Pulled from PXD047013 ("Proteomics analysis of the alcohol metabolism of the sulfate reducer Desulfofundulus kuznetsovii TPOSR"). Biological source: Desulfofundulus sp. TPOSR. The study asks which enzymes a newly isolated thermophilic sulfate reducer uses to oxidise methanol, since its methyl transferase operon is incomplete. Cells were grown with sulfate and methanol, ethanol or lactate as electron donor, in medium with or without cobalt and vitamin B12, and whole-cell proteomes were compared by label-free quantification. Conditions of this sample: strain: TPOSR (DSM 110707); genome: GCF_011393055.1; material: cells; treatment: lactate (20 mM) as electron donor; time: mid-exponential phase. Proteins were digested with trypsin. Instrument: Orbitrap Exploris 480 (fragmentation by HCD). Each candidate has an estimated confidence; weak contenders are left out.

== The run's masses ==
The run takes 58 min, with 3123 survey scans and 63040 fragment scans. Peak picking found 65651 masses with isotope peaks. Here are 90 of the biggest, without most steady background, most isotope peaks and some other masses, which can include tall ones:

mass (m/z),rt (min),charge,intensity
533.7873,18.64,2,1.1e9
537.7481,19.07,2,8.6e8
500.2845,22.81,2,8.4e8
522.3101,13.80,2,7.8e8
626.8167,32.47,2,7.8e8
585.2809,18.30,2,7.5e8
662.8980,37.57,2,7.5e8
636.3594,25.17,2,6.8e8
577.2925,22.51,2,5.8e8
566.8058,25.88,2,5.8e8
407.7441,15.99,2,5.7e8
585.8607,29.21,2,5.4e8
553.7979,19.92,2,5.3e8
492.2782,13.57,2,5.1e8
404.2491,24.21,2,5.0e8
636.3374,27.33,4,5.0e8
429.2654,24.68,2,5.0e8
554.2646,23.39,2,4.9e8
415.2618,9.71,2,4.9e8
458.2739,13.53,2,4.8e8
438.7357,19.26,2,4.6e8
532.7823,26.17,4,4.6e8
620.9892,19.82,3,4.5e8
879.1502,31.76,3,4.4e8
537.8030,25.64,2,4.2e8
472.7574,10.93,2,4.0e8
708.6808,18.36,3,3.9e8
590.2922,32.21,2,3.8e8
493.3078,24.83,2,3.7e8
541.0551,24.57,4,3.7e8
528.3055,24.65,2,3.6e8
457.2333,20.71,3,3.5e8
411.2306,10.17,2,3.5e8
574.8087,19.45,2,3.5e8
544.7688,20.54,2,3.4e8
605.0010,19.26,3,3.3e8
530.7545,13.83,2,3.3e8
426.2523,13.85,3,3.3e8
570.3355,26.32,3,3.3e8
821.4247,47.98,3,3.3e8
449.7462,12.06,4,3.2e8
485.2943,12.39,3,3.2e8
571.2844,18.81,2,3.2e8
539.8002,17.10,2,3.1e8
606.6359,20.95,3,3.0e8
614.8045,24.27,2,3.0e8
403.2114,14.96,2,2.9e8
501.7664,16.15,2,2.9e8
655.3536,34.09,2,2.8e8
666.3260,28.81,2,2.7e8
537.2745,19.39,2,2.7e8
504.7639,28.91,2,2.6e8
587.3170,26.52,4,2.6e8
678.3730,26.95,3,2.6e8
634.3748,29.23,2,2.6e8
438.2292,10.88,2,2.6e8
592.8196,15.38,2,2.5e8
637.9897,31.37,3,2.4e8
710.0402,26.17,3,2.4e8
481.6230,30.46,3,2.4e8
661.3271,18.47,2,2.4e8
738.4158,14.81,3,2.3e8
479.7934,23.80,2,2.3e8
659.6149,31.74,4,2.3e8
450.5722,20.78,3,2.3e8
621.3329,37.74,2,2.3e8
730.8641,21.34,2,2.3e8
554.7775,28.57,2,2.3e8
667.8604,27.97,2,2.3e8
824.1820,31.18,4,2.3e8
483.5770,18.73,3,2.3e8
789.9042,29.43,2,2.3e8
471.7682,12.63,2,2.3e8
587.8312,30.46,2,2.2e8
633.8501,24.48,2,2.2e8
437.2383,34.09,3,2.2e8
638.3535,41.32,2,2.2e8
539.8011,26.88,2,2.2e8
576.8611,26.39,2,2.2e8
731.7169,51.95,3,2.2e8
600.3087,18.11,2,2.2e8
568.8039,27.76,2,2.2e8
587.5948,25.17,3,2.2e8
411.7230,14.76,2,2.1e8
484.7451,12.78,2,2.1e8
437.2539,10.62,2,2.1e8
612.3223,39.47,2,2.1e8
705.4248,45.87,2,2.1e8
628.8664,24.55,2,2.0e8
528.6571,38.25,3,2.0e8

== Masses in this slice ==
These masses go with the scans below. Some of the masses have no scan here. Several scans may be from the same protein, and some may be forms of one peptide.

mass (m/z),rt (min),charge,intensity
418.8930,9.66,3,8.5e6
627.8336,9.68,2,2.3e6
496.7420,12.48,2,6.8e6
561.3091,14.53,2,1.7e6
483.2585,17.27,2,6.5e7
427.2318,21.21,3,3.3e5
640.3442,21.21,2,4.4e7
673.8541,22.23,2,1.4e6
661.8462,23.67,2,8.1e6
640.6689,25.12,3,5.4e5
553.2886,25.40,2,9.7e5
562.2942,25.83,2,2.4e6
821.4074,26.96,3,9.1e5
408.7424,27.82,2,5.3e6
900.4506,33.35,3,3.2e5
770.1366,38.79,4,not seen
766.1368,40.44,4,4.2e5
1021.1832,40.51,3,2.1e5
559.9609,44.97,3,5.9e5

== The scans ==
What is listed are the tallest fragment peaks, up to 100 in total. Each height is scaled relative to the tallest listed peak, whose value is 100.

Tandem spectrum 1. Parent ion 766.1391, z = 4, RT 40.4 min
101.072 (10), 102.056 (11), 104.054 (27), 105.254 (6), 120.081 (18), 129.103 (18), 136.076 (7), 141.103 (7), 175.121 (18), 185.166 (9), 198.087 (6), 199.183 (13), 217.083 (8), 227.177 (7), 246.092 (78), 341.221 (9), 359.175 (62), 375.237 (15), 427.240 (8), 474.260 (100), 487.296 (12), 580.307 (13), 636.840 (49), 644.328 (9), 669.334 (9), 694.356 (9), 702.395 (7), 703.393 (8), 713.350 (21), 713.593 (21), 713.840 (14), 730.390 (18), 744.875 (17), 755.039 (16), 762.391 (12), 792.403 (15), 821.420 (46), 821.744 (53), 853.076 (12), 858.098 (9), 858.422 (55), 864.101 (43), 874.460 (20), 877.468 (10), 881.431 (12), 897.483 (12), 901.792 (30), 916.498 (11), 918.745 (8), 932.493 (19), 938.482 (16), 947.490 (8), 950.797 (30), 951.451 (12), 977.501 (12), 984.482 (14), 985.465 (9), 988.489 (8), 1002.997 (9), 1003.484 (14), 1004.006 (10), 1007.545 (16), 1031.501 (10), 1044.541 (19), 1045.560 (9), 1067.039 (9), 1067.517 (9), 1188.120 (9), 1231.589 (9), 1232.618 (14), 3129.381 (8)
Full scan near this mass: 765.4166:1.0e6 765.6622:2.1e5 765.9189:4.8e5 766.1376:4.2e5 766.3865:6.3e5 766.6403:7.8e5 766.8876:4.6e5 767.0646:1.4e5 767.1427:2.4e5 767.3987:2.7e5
Potential peptides: {"MNLIQSLEQEQMKTDIPDFRPGDTVR": 0.99}
Peak labels:
imm. Q: 101.072
imm. E: 102.056
imm. M: 104.054
imm. F: 120.081
y1: 175.121
LI-CO internal: 199.183
TD internal: 217.083
LI internal: 227.177
b2: 246.092
NLI internal: 341.221
b3: 359.175
y3: 375.237
y8++: 474.260
y10++: 580.307
y11++: 636.840
y6: 644.328
b6-H2O: 669.334
y12++: 694.356
y13++: 744.875
y20+++: 792.403
y21+++: 821.420
b22+++: 858.098
y22+++: 864.101
y15++: 874.460
y23+++: 901.792
y16++: 938.482
y8: 947.490
y25+++: 977.501
y17++: 1002.997
y9-H2O: 1044.541
y18++: 1067.039
y21++: 1231.589

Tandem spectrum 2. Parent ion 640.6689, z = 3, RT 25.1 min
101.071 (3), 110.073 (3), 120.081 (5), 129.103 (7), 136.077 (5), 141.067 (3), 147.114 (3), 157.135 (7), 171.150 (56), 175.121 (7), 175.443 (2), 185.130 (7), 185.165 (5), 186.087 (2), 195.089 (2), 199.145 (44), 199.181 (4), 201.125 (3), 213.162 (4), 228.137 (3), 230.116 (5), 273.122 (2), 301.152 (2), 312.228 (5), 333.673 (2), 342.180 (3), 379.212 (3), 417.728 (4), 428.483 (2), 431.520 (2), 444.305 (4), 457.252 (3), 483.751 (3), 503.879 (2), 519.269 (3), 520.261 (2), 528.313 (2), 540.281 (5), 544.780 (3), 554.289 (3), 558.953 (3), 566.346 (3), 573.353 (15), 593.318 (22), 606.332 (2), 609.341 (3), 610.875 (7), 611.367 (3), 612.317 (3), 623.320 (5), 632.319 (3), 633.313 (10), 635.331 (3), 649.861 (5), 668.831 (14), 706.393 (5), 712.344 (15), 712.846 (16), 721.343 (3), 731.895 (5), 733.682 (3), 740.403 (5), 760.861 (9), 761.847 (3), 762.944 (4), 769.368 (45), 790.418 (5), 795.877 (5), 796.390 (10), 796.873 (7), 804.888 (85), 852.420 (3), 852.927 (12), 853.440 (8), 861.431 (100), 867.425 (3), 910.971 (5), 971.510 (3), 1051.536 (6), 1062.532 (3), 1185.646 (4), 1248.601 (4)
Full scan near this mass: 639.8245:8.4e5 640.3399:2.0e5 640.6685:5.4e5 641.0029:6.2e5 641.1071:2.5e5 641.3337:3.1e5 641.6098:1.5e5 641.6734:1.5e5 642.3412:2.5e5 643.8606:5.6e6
Potential peptides: {"VVIANSAGEYVEDERIR": 0.99}
Peak labels:
imm. Y: 136.077
IA-CO internal: 157.135
a2: 171.150
y1: 175.121
IA internal: 185.130
VI-CO internal: 185.165
AN internal: 186.087
b2: 199.145
VI internal: 213.162
ANS internal: 273.122
b3: 312.228
y3: 444.305
y8++: 540.281
y4: 573.353
y10++: 633.313
y11++: 668.831
y12++: 712.344
y12++ iso1: 712.846
y13-NH3++: 760.861
y13++: 769.368
y14-H2O++: 795.877
y14-NH3++: 796.390
y14++: 804.888
y15-H2O++: 852.420
y15-NH3++: 852.927
y15++: 861.431
y16++: 910.971
y8-NH3: 1062.532
y10-NH3: 1248.601

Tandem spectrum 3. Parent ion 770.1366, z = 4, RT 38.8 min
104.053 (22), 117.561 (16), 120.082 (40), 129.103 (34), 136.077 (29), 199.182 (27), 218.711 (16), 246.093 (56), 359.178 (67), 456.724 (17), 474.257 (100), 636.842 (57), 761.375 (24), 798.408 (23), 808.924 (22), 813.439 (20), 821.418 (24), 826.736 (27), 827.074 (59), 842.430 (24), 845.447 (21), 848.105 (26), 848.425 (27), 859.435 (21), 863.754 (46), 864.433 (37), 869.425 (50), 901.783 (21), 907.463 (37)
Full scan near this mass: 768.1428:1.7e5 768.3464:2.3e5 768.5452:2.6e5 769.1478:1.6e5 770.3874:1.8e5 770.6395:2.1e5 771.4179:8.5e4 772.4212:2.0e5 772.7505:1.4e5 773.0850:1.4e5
Relative to scan 1, the neutral mass is about 15.99 Da heavier. Recurring here: that scan's b2, b3, y8++ and y11++. Shifted by that mass, divided by the ion's charge: that scan's y21+++ to 826.736, y22+++ to 869.425.
Potential peptides: {"MNLIQSLEQEQM[+15.9949]KTDIPDFRPGDTVR": 0.90}
Peak labels:
imm. M: 104.053
imm. F: 120.082
b2: 246.093
b3: 359.178
y8++: 474.257
y11++: 636.842
y14++: 808.924
y21+++: 826.736
y21+++ iso1: 827.074
y22+++: 869.425

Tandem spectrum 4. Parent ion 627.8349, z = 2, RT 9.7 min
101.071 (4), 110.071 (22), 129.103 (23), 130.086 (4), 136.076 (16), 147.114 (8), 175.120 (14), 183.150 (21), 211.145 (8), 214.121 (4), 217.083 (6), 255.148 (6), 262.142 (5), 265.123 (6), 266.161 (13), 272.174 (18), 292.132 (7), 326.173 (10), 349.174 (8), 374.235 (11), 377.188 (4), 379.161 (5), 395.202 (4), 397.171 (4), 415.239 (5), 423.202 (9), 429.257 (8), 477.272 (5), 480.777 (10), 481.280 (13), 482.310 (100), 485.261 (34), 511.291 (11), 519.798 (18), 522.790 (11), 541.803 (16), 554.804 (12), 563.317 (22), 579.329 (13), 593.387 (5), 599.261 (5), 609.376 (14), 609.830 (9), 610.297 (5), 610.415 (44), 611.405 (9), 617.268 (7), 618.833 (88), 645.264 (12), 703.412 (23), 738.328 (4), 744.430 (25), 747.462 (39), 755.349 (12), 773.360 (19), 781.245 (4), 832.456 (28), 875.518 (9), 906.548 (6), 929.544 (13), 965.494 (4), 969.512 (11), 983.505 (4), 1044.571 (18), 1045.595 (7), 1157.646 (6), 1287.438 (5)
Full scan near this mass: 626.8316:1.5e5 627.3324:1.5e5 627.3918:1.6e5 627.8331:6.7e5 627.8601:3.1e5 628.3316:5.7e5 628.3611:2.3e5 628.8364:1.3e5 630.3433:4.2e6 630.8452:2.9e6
Potential peptides: {"ESYQHKPIPR": 0.99}
Peak labels:
imm. Q: 101.071
imm. H: 110.071
imm. Y: 136.076
y1: 175.120
PI-CO internal: 183.150
PI internal: 211.145
b2: 217.083
y2-NH3: 255.148
HK internal: 266.161
y2: 272.174
YQ internal: 292.132
y6++: 374.235
SYQ internal: 379.161
y4: 482.310
y8-NH3++: 511.291
y8++: 519.798
y9-NH3++: 554.804
y9++: 563.317
y5-NH3: 593.387
y5: 610.415
a5: 617.268
prec-H2O++: 618.833
b5: 645.264
y6: 747.462
b6-H2O: 755.349
b6: 773.360
y7: 875.518
b8-H2O: 965.494
b8: 983.505

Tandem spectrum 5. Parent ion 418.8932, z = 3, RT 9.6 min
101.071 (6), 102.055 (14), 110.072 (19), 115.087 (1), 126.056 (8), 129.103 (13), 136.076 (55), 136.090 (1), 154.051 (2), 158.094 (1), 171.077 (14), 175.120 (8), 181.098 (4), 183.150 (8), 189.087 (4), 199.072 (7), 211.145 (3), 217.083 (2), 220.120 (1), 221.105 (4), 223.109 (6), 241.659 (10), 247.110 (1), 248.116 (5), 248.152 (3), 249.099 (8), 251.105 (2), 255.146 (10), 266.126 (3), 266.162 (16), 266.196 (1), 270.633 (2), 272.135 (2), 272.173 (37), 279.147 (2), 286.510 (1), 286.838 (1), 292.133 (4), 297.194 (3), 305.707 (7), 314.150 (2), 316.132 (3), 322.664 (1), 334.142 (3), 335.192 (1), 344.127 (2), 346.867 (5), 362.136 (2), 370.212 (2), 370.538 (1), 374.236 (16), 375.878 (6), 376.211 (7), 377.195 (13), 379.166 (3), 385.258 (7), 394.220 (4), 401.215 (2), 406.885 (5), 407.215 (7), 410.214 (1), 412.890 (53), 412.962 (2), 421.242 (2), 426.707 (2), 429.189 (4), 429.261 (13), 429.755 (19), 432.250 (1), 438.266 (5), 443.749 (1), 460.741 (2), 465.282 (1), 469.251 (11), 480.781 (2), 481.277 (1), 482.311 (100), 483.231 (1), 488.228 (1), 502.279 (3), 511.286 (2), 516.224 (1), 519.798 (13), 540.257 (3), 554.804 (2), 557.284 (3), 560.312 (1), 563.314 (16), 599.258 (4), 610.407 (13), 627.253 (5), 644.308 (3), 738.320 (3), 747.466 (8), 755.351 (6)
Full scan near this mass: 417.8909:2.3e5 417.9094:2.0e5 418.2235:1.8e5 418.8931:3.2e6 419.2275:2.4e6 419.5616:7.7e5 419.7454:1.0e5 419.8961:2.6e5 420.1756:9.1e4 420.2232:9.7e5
The same neutral mass as scan 4, in a different charge state and at about the same time. Shared peaks include that scan's y1, y2, y4, y5, y6, y6++, y8++ and y9++.
Potential peptides: {"ESYQHKPIPR": 0.99}
Peak labels:
imm. Q: 101.071
a1: 102.055
imm. H: 110.072
imm. Y: 136.076
y1-NH3: 158.094
y1: 175.120
PI-CO internal: 183.150
a2: 189.087
b2-H2O: 199.072
PI internal: 211.145
b2: 217.083
SY-CO internal: 223.109
y4++: 241.659
SY internal: 251.105
y2-NH3: 255.146
QH internal: 266.126
HK internal: 266.162
y2: 272.173
YQ internal: 292.133
y5-NH3++: 297.194
y5++: 305.707
y8+++: 346.867
b3-H2O: 362.136
y6++: 374.236
y9+++: 375.878
y9+++ iso1: 376.211
SYQ internal: 379.166
y3: 385.258
QHK internal: 394.220
prec-H2O+++: 412.890
b7-H2O++: 426.707
YQH internal: 429.189
y7-NH3++: 429.755
y7++: 438.266
y4-NH3: 465.282
y4: 482.311
y8-NH3++: 511.286
SYQH internal: 516.224
y8++: 519.798
y9-NH3++: 554.804
YQHK internal: 557.284
y9++: 563.314
y5: 610.407
b5-H2O: 627.253
y6: 747.466
b6-H2O: 755.351

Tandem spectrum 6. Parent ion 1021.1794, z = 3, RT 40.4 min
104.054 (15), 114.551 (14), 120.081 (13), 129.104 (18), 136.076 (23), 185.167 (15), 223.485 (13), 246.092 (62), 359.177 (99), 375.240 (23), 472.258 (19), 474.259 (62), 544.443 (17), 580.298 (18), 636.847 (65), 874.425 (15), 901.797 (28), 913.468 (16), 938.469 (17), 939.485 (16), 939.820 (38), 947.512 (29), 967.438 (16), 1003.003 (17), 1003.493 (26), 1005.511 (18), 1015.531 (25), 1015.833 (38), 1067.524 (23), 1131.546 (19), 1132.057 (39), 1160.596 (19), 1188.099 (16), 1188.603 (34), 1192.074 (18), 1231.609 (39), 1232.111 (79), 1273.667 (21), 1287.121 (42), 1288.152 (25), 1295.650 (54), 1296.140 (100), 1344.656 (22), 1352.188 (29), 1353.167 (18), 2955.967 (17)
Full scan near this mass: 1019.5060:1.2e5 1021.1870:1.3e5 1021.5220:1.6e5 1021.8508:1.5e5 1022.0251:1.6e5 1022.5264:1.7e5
The same neutral mass as scan 1, at another charge and at about the same time. Shared peaks include that scan's y3, y8++, y10++, y11++, y16++, y17++, y21++ and y23+++.
Potential peptides: {"MNLIQSLEQEQMKTDIPDFRPGDTVR": 0.90}
Peak labels:
imm. M: 104.054
imm. F: 120.081
b2: 246.092
b3: 359.177
y3: 375.240
b4: 472.258
y8++: 474.259
y10++: 580.298
y11++: 636.847
y23+++: 901.797
y16++: 938.469
y24+++: 939.485
y24+++ iso1: 939.820
y8: 947.512
y17++: 1003.003
b19++: 1131.546
b19++ iso1: 1132.057
y20++: 1188.099
y20++ iso1: 1188.603
y21++: 1231.609
y21++ iso1: 1232.111
y22-NH3++: 1287.121
y22++: 1295.650
y23++: 1352.188

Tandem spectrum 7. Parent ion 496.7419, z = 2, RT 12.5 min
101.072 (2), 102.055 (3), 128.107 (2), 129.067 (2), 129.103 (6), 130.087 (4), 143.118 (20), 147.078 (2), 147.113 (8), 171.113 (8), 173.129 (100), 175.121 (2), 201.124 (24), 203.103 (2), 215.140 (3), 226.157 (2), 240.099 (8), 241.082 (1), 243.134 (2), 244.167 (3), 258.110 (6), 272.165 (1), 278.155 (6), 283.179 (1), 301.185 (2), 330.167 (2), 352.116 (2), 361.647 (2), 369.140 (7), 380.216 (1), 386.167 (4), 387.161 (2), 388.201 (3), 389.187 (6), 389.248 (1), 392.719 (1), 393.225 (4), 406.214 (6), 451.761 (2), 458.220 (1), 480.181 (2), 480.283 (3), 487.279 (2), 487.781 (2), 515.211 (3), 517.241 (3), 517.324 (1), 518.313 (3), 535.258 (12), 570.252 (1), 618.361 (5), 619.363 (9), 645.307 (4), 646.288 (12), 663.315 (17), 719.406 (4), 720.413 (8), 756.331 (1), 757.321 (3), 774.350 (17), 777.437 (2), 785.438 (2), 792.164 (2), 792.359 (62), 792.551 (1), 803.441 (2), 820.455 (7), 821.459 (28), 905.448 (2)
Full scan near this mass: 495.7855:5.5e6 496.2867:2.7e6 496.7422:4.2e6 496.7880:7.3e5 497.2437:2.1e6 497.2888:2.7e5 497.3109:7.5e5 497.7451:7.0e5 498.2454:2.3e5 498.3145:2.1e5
Potential peptides: {"SLEQEQMK": 0.99}
Peak labels:
imm. Q: 101.072
imm. E: 102.055
y1-H2O: 129.103
y1-NH3: 130.087
y1: 147.113
a2: 173.129
b2: 201.124
LE-CO internal: 215.140
EQ-H2O internal: 240.099
LE internal: 243.134
EQ internal: 258.110
y2: 278.155
b3: 330.167
QEQ internal: 386.167
y3-H2O: 388.201
y3-NH3: 389.187
y3: 406.214
EQEQ internal: 515.211
y4-H2O: 517.241
y4: 535.258
y5-H2O: 645.307
y5-NH3: 646.288
y5: 663.315
y6-H2O: 774.350
y6: 792.359
y7: 905.448

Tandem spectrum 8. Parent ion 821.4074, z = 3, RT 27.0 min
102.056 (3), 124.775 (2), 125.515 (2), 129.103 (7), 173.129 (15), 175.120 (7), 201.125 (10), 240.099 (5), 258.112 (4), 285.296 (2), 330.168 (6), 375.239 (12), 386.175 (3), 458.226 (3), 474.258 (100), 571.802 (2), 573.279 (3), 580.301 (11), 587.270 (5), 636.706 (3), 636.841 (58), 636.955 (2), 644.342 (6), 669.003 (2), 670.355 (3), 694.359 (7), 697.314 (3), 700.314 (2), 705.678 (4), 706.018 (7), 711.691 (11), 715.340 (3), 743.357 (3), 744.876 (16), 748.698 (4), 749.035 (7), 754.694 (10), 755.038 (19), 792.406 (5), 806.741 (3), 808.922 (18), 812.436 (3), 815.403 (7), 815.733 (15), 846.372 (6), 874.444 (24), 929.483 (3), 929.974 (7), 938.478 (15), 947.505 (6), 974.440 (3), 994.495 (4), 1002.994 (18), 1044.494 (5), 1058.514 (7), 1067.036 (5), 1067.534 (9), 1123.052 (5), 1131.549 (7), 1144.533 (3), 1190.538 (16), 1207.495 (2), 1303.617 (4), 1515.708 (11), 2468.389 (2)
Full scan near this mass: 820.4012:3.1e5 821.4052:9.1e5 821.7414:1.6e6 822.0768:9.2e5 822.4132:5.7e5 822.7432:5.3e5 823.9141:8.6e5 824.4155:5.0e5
Compared with scan 6, the neutral mass is about 599.32 Da lighter. The peaks in common include scan 6's y3, y8, y8++, y10++, y11++, y16++ and y17++.
Potential peptides: {"SLEQEQMKTDIPDFRPGDTVR": 0.99}
Peak labels:
imm. E: 102.056
a2: 173.129
y1: 175.120
b2: 201.125
EQ-H2O internal: 240.099
EQ internal: 258.112
b3: 330.168
y3: 375.239
b4: 458.226
y8++: 474.258
y10++: 580.301
b5: 587.270
y11++: 636.841
y6: 644.342
y12++: 694.359
b6-H2O: 697.314
y18+++: 711.691
b6: 715.340
y13++: 744.876
y14++: 808.922
prec-H2O+++: 815.403
prec-NH3+++: 815.733
b7: 846.372
y15++: 874.444
y8-H2O: 929.483
y16-NH3++: 929.974
y16++: 938.478
y8: 947.505
y17-NH3++: 994.495
y17++: 1002.994
b18++: 1044.494
y18-NH3++: 1058.514
y18++: 1067.036
y18++ iso1: 1067.534
y19-NH3++: 1123.052
y19++: 1131.549
b20++: 1144.533
b10: 1190.538
b11: 1303.617
b13: 1515.708

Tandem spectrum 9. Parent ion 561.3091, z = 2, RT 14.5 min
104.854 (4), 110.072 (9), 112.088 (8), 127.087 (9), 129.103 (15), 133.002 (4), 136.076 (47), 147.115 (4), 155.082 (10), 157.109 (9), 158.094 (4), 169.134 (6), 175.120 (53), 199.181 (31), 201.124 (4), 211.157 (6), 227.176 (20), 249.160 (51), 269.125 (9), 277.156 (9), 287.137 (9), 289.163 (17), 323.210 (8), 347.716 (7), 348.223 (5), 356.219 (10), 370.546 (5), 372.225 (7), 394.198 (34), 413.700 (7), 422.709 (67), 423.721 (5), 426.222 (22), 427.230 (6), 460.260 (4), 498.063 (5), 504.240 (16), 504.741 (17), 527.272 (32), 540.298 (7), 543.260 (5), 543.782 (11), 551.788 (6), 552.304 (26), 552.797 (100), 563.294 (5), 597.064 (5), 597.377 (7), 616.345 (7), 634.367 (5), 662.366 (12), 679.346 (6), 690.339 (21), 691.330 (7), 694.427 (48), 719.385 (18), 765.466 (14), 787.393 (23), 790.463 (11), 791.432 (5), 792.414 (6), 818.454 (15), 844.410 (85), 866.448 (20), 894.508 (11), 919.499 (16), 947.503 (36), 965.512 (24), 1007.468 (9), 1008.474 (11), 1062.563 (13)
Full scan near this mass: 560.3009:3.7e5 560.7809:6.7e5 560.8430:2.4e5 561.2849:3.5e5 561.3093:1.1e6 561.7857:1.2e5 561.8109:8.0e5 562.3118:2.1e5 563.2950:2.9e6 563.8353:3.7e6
Potential peptides: {"RVSYGVGVER": 0.99}
Peak labels:
imm. R-NH3: 112.088
imm. Y: 136.076
y1-H2O: 157.109
y1-NH3: 158.094
y1: 175.120
y2-NH3: 287.137
y4: 460.260
prec-H2O++: 552.304
prec-NH3++: 552.797
b5: 563.294
y6: 616.345
a6: 634.367
b6: 662.366
b7: 719.385
a8: 790.463
b8: 818.454
y8: 866.448
b9: 947.503
y9: 965.512

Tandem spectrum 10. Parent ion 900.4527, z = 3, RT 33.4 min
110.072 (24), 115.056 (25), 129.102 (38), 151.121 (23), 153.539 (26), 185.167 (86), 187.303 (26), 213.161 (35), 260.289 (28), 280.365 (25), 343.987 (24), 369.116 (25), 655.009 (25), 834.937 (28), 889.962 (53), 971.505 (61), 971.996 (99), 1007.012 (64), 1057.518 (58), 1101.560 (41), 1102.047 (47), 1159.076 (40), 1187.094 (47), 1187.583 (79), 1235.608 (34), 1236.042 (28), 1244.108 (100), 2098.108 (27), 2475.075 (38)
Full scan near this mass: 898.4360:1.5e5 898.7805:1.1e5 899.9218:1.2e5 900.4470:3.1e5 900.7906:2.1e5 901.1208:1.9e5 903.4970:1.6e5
Potential peptides: {"VINGDSTAYAYTNDLSREGLLEAAR": 0.60}
Peak labels:
a2: 185.167
b2: 213.161
y16++: 889.962
y17++: 971.505
y18++: 1007.012
y19++: 1057.518
y22++: 1187.094
y23-NH3++: 1235.608
y23++: 1244.108

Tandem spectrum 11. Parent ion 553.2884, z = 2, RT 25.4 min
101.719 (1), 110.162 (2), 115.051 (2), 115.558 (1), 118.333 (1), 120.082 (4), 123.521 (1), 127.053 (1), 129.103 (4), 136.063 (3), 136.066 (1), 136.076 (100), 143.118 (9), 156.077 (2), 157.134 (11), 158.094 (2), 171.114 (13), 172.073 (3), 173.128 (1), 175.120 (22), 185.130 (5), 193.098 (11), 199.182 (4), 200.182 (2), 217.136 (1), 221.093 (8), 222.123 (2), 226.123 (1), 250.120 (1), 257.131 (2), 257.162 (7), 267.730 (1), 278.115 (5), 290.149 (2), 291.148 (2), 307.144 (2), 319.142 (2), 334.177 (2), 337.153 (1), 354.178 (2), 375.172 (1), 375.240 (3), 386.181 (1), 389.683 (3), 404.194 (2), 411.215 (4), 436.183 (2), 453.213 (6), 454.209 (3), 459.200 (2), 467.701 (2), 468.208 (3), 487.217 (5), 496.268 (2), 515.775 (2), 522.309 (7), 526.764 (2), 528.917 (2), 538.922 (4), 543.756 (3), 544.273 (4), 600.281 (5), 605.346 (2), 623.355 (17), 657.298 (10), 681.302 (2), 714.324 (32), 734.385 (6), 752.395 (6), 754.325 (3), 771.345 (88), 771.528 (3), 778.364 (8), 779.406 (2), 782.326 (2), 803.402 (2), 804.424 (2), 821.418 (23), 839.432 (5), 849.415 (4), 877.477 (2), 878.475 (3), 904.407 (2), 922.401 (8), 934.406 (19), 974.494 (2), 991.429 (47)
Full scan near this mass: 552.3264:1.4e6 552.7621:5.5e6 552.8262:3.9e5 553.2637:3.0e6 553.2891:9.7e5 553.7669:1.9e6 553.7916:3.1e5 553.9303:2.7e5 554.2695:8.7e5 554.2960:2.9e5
Potential peptides: {"GGGLS[-18.0106]ETFTVR": 0.85}
Peak labels:
b2: 115.051
imm. F: 120.082
y1-NH3: 158.094
b3: 172.073
y1: 175.120
y2-NH3: 257.162
b5: 354.178
y3: 375.240
y7++: 411.215
y9++: 496.268
y10-H2O++: 515.775
y4: 522.309
prec-H2O++: 544.273
y5-H2O: 605.346
y5: 623.355
y6-H2O: 734.385
y6: 752.395
y7-H2O: 803.402
y7: 821.418
y9-NH3: 974.494

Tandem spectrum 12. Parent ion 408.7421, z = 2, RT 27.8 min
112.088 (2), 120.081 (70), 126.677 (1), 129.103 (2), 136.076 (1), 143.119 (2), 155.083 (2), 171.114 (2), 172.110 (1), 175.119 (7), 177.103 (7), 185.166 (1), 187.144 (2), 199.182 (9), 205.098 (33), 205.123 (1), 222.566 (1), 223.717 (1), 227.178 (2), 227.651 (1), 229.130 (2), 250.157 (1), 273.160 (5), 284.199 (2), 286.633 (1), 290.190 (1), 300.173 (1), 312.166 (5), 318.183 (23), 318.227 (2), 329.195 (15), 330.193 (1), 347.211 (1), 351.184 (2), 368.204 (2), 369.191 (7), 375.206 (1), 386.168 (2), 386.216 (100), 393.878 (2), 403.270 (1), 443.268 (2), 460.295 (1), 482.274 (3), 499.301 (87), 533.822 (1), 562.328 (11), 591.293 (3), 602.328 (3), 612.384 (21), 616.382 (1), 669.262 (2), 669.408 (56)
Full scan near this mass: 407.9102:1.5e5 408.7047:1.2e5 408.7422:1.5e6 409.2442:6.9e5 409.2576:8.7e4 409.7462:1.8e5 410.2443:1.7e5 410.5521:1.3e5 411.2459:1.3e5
Potential peptides: {"FGLLGPGR": 0.99}
Peak labels:
imm. R-NH3: 112.088
imm. F: 120.081
GL-CO internal: 143.119
GP internal: 155.083
GL internal: 171.114
y1: 175.119
a2: 177.103
LL-CO internal: 199.182
b2: 205.098
LL internal: 227.178
y5++: 250.157
GLL internal: 284.199
a3: 290.190
b3-H2O: 300.173
y3-NH3: 312.166
b3: 318.183
y3: 329.195
y4-H2O: 368.204
y4-NH3: 369.191
y4: 386.216
y5-NH3: 482.274
y5: 499.301
y6: 612.384
y7: 669.408

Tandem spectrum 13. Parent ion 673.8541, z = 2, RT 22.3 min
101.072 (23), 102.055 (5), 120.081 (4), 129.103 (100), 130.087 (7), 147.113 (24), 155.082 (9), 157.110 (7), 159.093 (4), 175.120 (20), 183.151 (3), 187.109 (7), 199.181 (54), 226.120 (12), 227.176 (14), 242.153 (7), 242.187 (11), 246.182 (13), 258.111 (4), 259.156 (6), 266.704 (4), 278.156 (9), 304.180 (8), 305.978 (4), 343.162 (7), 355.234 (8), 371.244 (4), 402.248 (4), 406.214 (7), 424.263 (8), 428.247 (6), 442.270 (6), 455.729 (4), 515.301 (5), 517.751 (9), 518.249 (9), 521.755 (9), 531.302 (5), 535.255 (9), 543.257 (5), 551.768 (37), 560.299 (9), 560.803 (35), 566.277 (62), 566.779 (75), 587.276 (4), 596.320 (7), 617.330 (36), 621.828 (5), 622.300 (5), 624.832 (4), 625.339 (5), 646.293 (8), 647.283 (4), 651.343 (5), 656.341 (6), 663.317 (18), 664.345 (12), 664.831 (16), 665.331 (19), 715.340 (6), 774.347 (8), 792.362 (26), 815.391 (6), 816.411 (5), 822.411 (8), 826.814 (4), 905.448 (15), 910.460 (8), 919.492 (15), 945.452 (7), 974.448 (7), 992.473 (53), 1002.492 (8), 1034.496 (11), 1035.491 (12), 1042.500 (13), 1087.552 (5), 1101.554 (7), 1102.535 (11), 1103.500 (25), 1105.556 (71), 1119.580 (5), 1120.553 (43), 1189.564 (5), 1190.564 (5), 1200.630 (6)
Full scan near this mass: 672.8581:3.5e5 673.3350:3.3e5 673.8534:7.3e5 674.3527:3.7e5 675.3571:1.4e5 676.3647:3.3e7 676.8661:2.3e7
Relative to scan 7, this peptide measures about 354.22 Da heavier. Shared peaks include that scan's y1, y2, y3, y4, y5, y6 and y7.
Potential peptides: {"LIQSLEQEQMK": 0.99}
Peak labels:
imm. Q: 101.072
imm. E: 102.055
y1-H2O: 129.103
y1-NH3: 130.087
y1: 147.113
a2: 199.181
b2: 227.176
y2: 278.156
b3: 355.234
y3: 406.214
b4-H2O: 424.263
b4: 442.270
y4: 535.255
y9-H2O++: 551.768
y5-NH3: 646.293
y5: 663.317
prec-NH3++: 665.331
y6-H2O: 774.347
y6: 792.362
y7: 905.448
y8-H2O: 974.448
y8: 992.473
y9-H2O: 1102.535
y9-NH3: 1103.500

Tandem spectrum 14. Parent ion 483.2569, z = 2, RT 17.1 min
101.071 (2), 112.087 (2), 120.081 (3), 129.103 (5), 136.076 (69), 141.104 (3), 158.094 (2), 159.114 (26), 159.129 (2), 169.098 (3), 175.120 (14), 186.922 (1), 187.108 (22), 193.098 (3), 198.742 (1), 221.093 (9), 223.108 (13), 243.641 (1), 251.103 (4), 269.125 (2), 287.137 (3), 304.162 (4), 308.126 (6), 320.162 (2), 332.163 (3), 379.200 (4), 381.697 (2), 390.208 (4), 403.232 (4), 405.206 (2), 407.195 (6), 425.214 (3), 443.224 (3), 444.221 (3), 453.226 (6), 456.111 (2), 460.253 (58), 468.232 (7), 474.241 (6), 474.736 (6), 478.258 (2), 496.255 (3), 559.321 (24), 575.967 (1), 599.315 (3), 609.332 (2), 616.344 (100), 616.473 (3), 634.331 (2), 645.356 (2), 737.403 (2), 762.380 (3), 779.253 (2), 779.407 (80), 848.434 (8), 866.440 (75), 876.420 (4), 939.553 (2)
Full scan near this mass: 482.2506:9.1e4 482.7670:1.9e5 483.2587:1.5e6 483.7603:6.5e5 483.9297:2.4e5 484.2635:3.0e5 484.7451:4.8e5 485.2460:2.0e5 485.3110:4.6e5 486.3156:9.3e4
Against scan 9, this peptide measures about 156.10 Da lighter. Recurring here: that scan's y1, y4, y6 and y8. Shifted by that mass: that scan's b5 to 407.195 (b4 here).
Potential peptides: {"VSYGVGVER": 0.99}
Peak labels:
imm. R-NH3: 112.087
imm. Y: 136.076
y1-NH3: 158.094
a2: 159.114
b2-H2O: 169.098
y1: 175.120
b2: 187.108
YG-CO internal: 193.098
YG internal: 221.093
SY-CO internal: 223.108
SY internal: 251.103
y2-NH3: 287.137
y2: 304.162
SYG internal: 308.126
YGV internal: 320.162
b3-H2O: 332.163
a4: 379.200
y7-NH3++: 381.697
y7++: 390.208
y3: 403.232
b4: 407.195
y8-NH3++: 425.214
y4-NH3: 443.224
y4: 460.253
y5: 559.321
y6-NH3: 599.315
y6: 616.344
y7-NH3: 762.380
y7: 779.407
y8-H2O: 848.434
y8: 866.440

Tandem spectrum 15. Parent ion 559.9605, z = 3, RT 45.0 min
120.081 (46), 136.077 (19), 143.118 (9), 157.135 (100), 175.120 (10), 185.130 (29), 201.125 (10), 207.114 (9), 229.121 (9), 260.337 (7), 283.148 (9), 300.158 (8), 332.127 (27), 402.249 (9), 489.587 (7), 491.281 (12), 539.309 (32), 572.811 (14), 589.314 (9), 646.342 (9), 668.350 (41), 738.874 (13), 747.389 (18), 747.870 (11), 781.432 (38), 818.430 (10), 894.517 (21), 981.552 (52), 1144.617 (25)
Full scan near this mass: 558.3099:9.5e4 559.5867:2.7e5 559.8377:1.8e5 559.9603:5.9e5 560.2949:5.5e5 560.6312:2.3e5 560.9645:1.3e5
Potential peptides: {"ALDSFYSLLEHLNR": 0.99}
Peak labels:
imm. F: 120.081
imm. Y: 136.077
a2: 157.135
y1: 175.120
b2: 185.130
SL internal: 201.125
LD internal: 229.121
b3: 300.158
y3: 402.249
y8++: 491.281
y4: 539.309
y9++: 572.811
y10++: 646.342
y5: 668.350
y6: 781.432
y7: 894.517
y8: 981.552
y9: 1144.617

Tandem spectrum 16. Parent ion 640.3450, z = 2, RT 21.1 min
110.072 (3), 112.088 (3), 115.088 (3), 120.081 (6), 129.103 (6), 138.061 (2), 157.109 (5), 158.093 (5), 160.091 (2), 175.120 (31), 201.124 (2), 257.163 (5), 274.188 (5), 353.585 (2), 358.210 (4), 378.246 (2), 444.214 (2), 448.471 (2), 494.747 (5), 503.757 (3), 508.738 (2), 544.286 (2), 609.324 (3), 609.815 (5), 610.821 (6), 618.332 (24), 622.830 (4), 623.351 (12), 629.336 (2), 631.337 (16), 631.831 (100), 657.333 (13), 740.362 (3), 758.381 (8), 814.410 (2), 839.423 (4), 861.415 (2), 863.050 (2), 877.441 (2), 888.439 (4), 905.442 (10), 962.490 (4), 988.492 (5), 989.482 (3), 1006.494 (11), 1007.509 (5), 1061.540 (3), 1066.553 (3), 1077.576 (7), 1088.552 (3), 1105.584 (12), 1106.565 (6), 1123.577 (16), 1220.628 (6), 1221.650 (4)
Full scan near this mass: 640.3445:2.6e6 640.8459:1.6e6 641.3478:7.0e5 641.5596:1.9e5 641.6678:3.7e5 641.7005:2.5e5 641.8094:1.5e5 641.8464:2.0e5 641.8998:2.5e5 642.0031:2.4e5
Potential peptides: {"RGGGLSETFTVR": 0.99}
Peak labels:
imm. R-NH3: 112.088
imm. F: 120.081
y1-H2O: 157.109
y1-NH3: 158.093
y1: 175.120
LS internal: 201.124
y2-NH3: 257.163
y2: 274.188
y3-NH3: 358.210
b10-H2O++: 494.747
b10++: 503.757
b11-H2O++: 544.286
y5: 623.351
a7: 629.336
prec-H2O++: 631.337
prec-NH3++: 631.831
b7: 657.333
b8-H2O: 740.362
b8: 758.381
y7: 839.423
b9: 905.442
b10-H2O: 988.492
b10-NH3: 989.482
b10: 1006.494
y10: 1066.553
b11-NH3: 1088.552
y11-NH3: 1106.565
y11: 1123.577

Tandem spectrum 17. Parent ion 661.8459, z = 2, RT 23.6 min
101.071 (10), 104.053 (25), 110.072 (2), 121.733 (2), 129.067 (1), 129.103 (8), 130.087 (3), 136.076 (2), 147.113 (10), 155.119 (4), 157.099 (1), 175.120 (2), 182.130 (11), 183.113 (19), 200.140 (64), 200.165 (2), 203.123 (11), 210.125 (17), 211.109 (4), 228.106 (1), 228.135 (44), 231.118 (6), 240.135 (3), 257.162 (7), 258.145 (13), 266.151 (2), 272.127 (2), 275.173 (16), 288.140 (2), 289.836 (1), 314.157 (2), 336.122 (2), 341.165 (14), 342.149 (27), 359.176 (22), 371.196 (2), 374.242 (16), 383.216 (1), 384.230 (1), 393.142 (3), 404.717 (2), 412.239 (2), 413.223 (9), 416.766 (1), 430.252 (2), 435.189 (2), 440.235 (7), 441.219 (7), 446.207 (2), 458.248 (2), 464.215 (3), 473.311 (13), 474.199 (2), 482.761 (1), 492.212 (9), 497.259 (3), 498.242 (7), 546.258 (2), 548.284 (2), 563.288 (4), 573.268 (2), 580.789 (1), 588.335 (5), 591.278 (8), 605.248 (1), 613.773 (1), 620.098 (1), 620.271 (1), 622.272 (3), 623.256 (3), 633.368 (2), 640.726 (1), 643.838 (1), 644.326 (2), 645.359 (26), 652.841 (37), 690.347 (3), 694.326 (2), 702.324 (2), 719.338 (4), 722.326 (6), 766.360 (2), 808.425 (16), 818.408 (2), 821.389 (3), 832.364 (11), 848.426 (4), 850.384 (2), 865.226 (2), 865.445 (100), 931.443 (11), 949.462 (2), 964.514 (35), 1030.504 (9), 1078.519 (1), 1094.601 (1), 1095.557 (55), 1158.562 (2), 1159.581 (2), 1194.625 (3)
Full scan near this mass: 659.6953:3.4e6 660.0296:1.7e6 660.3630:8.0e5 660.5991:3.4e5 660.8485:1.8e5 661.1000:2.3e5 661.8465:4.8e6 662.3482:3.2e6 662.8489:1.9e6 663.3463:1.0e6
Potential peptides: {"QVMVGYGDVVQK": 0.99}
Peak labels:
a1: 101.071
imm. M: 104.053
y1-H2O: 129.103
y1-NH3: 130.087
imm. Y: 136.076
y1: 147.113
VG internal: 157.099
a2: 200.140
VM-CO internal: 203.123
b2-H2O: 210.125
b2-NH3: 211.109
b2: 228.135
VM internal: 231.118
y2-H2O: 257.162
y2-NH3: 258.145
GDV internal: 272.127
y2: 275.173
MVG internal: 288.140
YGD internal: 336.122
b3-H2O: 341.165
b3-NH3: 342.149
b3: 359.176
GDVV internal: 371.196
y3: 374.242
GYGD internal: 393.142
y7++: 404.717
a4: 430.252
YGDV internal: 435.189
b4-H2O: 440.235
b4-NH3: 441.219
b4: 458.248
y4: 473.311
y9++: 482.761
b5-H2O: 497.259
b5-NH3: 498.242
y10++: 548.284
y5: 588.335
y6: 645.359
prec-H2O++: 652.841
y7: 808.425
b8-H2O: 832.364
y8-NH3: 848.426
b8: 850.384
y8: 865.445
b9-H2O: 931.443
y9: 964.514
b10-H2O: 1030.504
y10-NH3: 1078.519
y10: 1095.557
b11-H2O: 1158.562
y11: 1194.625

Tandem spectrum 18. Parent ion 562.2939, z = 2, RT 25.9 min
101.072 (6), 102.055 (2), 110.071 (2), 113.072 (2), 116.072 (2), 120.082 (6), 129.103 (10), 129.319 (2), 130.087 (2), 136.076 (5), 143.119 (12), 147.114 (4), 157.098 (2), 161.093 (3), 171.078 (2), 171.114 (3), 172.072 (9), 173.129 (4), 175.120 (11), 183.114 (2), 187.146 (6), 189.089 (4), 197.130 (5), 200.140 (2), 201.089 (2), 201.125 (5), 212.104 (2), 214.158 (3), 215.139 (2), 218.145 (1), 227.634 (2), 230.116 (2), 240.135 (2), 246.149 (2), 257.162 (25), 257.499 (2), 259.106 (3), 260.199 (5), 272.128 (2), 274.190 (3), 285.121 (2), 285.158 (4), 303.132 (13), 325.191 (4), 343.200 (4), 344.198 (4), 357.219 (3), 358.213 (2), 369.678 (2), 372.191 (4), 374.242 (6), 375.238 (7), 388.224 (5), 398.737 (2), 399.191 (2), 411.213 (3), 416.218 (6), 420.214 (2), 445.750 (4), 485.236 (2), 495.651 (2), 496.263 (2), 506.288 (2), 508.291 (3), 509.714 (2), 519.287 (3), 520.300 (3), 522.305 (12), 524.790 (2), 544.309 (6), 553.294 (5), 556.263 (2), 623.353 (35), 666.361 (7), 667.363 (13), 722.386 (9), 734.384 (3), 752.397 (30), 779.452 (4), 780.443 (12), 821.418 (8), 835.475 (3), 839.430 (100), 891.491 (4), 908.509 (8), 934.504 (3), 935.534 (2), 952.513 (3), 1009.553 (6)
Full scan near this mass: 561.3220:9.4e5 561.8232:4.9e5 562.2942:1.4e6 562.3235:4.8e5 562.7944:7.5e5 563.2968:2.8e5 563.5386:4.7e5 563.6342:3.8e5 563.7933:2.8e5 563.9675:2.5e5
Compared with scan 11, this peptide measures about 18.01 Da heavier. Recurring here: that scan's b3, y1, y3, y4, y5 and y6. Moved by the same mass, divided by the ion's charge: that scan's b5 to 372.191, y7 to 839.430, y7++ to 420.214.
Potential peptides: {"GGGLSETFTVR": 0.99}
Peak labels:
imm. E: 102.055
imm. F: 120.082
GL-CO internal: 143.119
GL internal: 171.114
b3: 172.072
LS-CO internal: 173.129
y1: 175.120
LS-H2O internal: 183.114
LS internal: 201.125
y2-NH3: 257.162
y2: 274.190
b4: 285.158
y3-NH3: 358.213
b5: 372.191
y3: 375.238
y7-H2O++: 411.213
y7++: 420.214
y9-H2O++: 496.263
y4: 522.305
prec-H2O++: 553.294
y5: 623.353
y6-H2O: 734.384
y6: 752.397
y7-H2O: 821.418
y7: 839.430
y8-H2O: 934.504
y8: 952.513

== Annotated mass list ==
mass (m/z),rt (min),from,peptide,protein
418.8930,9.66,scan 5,ESYQHKPIPR,TldD protein (A0A1M6GHM3)
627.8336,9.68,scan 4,ESYQHKPIPR,TldD protein (A0A1M6GHM3)
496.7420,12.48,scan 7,SLEQEQMK,rplS
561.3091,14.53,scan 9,RVSYGVGVER,rplS
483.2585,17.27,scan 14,VSYGVGVER,rplS
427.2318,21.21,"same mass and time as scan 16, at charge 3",RGGGLSETFTVR,rplS
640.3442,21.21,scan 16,RGGGLSETFTVR,rplS
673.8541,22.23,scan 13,LIQSLEQEQMK,rplS
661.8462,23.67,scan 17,QVMVGYGDVVQK,TldD protein (A0A1M6GHM3)
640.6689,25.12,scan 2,VVIANSAGEYVEDERIR,TldD protein (A0A1M6GHM3)
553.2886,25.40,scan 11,GGGLS[-18.0106]ETFTVR,rplS
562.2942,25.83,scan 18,GGGLSETFTVR,rplS
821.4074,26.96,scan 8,SLEQEQMKTDIPDFRPGDTVR,rplS
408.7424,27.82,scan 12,FGLLGPGR,Zinc transport system ATP-binding protein (A0A1M6HM02)
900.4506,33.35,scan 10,VINGDSTAYAYTNDLSREGLLEAAR (uncertain),"TldD protein (A0A1M6GHM3), if the peptide is right"
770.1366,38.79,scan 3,MNLIQSLEQEQM[+15.9949]KTDIPDFRPGDTVR,rplS
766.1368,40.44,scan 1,MNLIQSLEQEQMKTDIPDFRPGDTVR,rplS
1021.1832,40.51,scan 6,MNLIQSLEQEQMKTDIPDFRPGDTVR,rplS
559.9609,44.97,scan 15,ALDSFYSLLEHLNR,Zinc transport system ATP-binding protein (A0A1M6HM02)

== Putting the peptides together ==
- Scans 1, 3, 6, 7, 8, 9, 11, 13, 14, 16 and 18: 8 peptides of Large ribosomal subunit protein bL19 (rplS, A0A1M6KV44, Desulfofundulus thermosubterraneus). These scans cover residues 1-26 and 50-71 of its 113 residues.
- Scans 2, 4, 5 and 17: 3 peptides of TldD protein (SAMN02745219_01738, A0A1M6GHM3, Desulfofundulus thermosubterraneus). These scans cover residues 141-169 and 335-344 of its 472 residues. Scan 10 may belong here too.
- Scans 12 and 15: 2 peptides of Zinc transport system ATP-binding protein (SAMN02745219_02044, A0A1M6HM02, Desulfofundulus thermosubterraneus). These scans cover residues 104-111 and 175-188 of its 248 residues.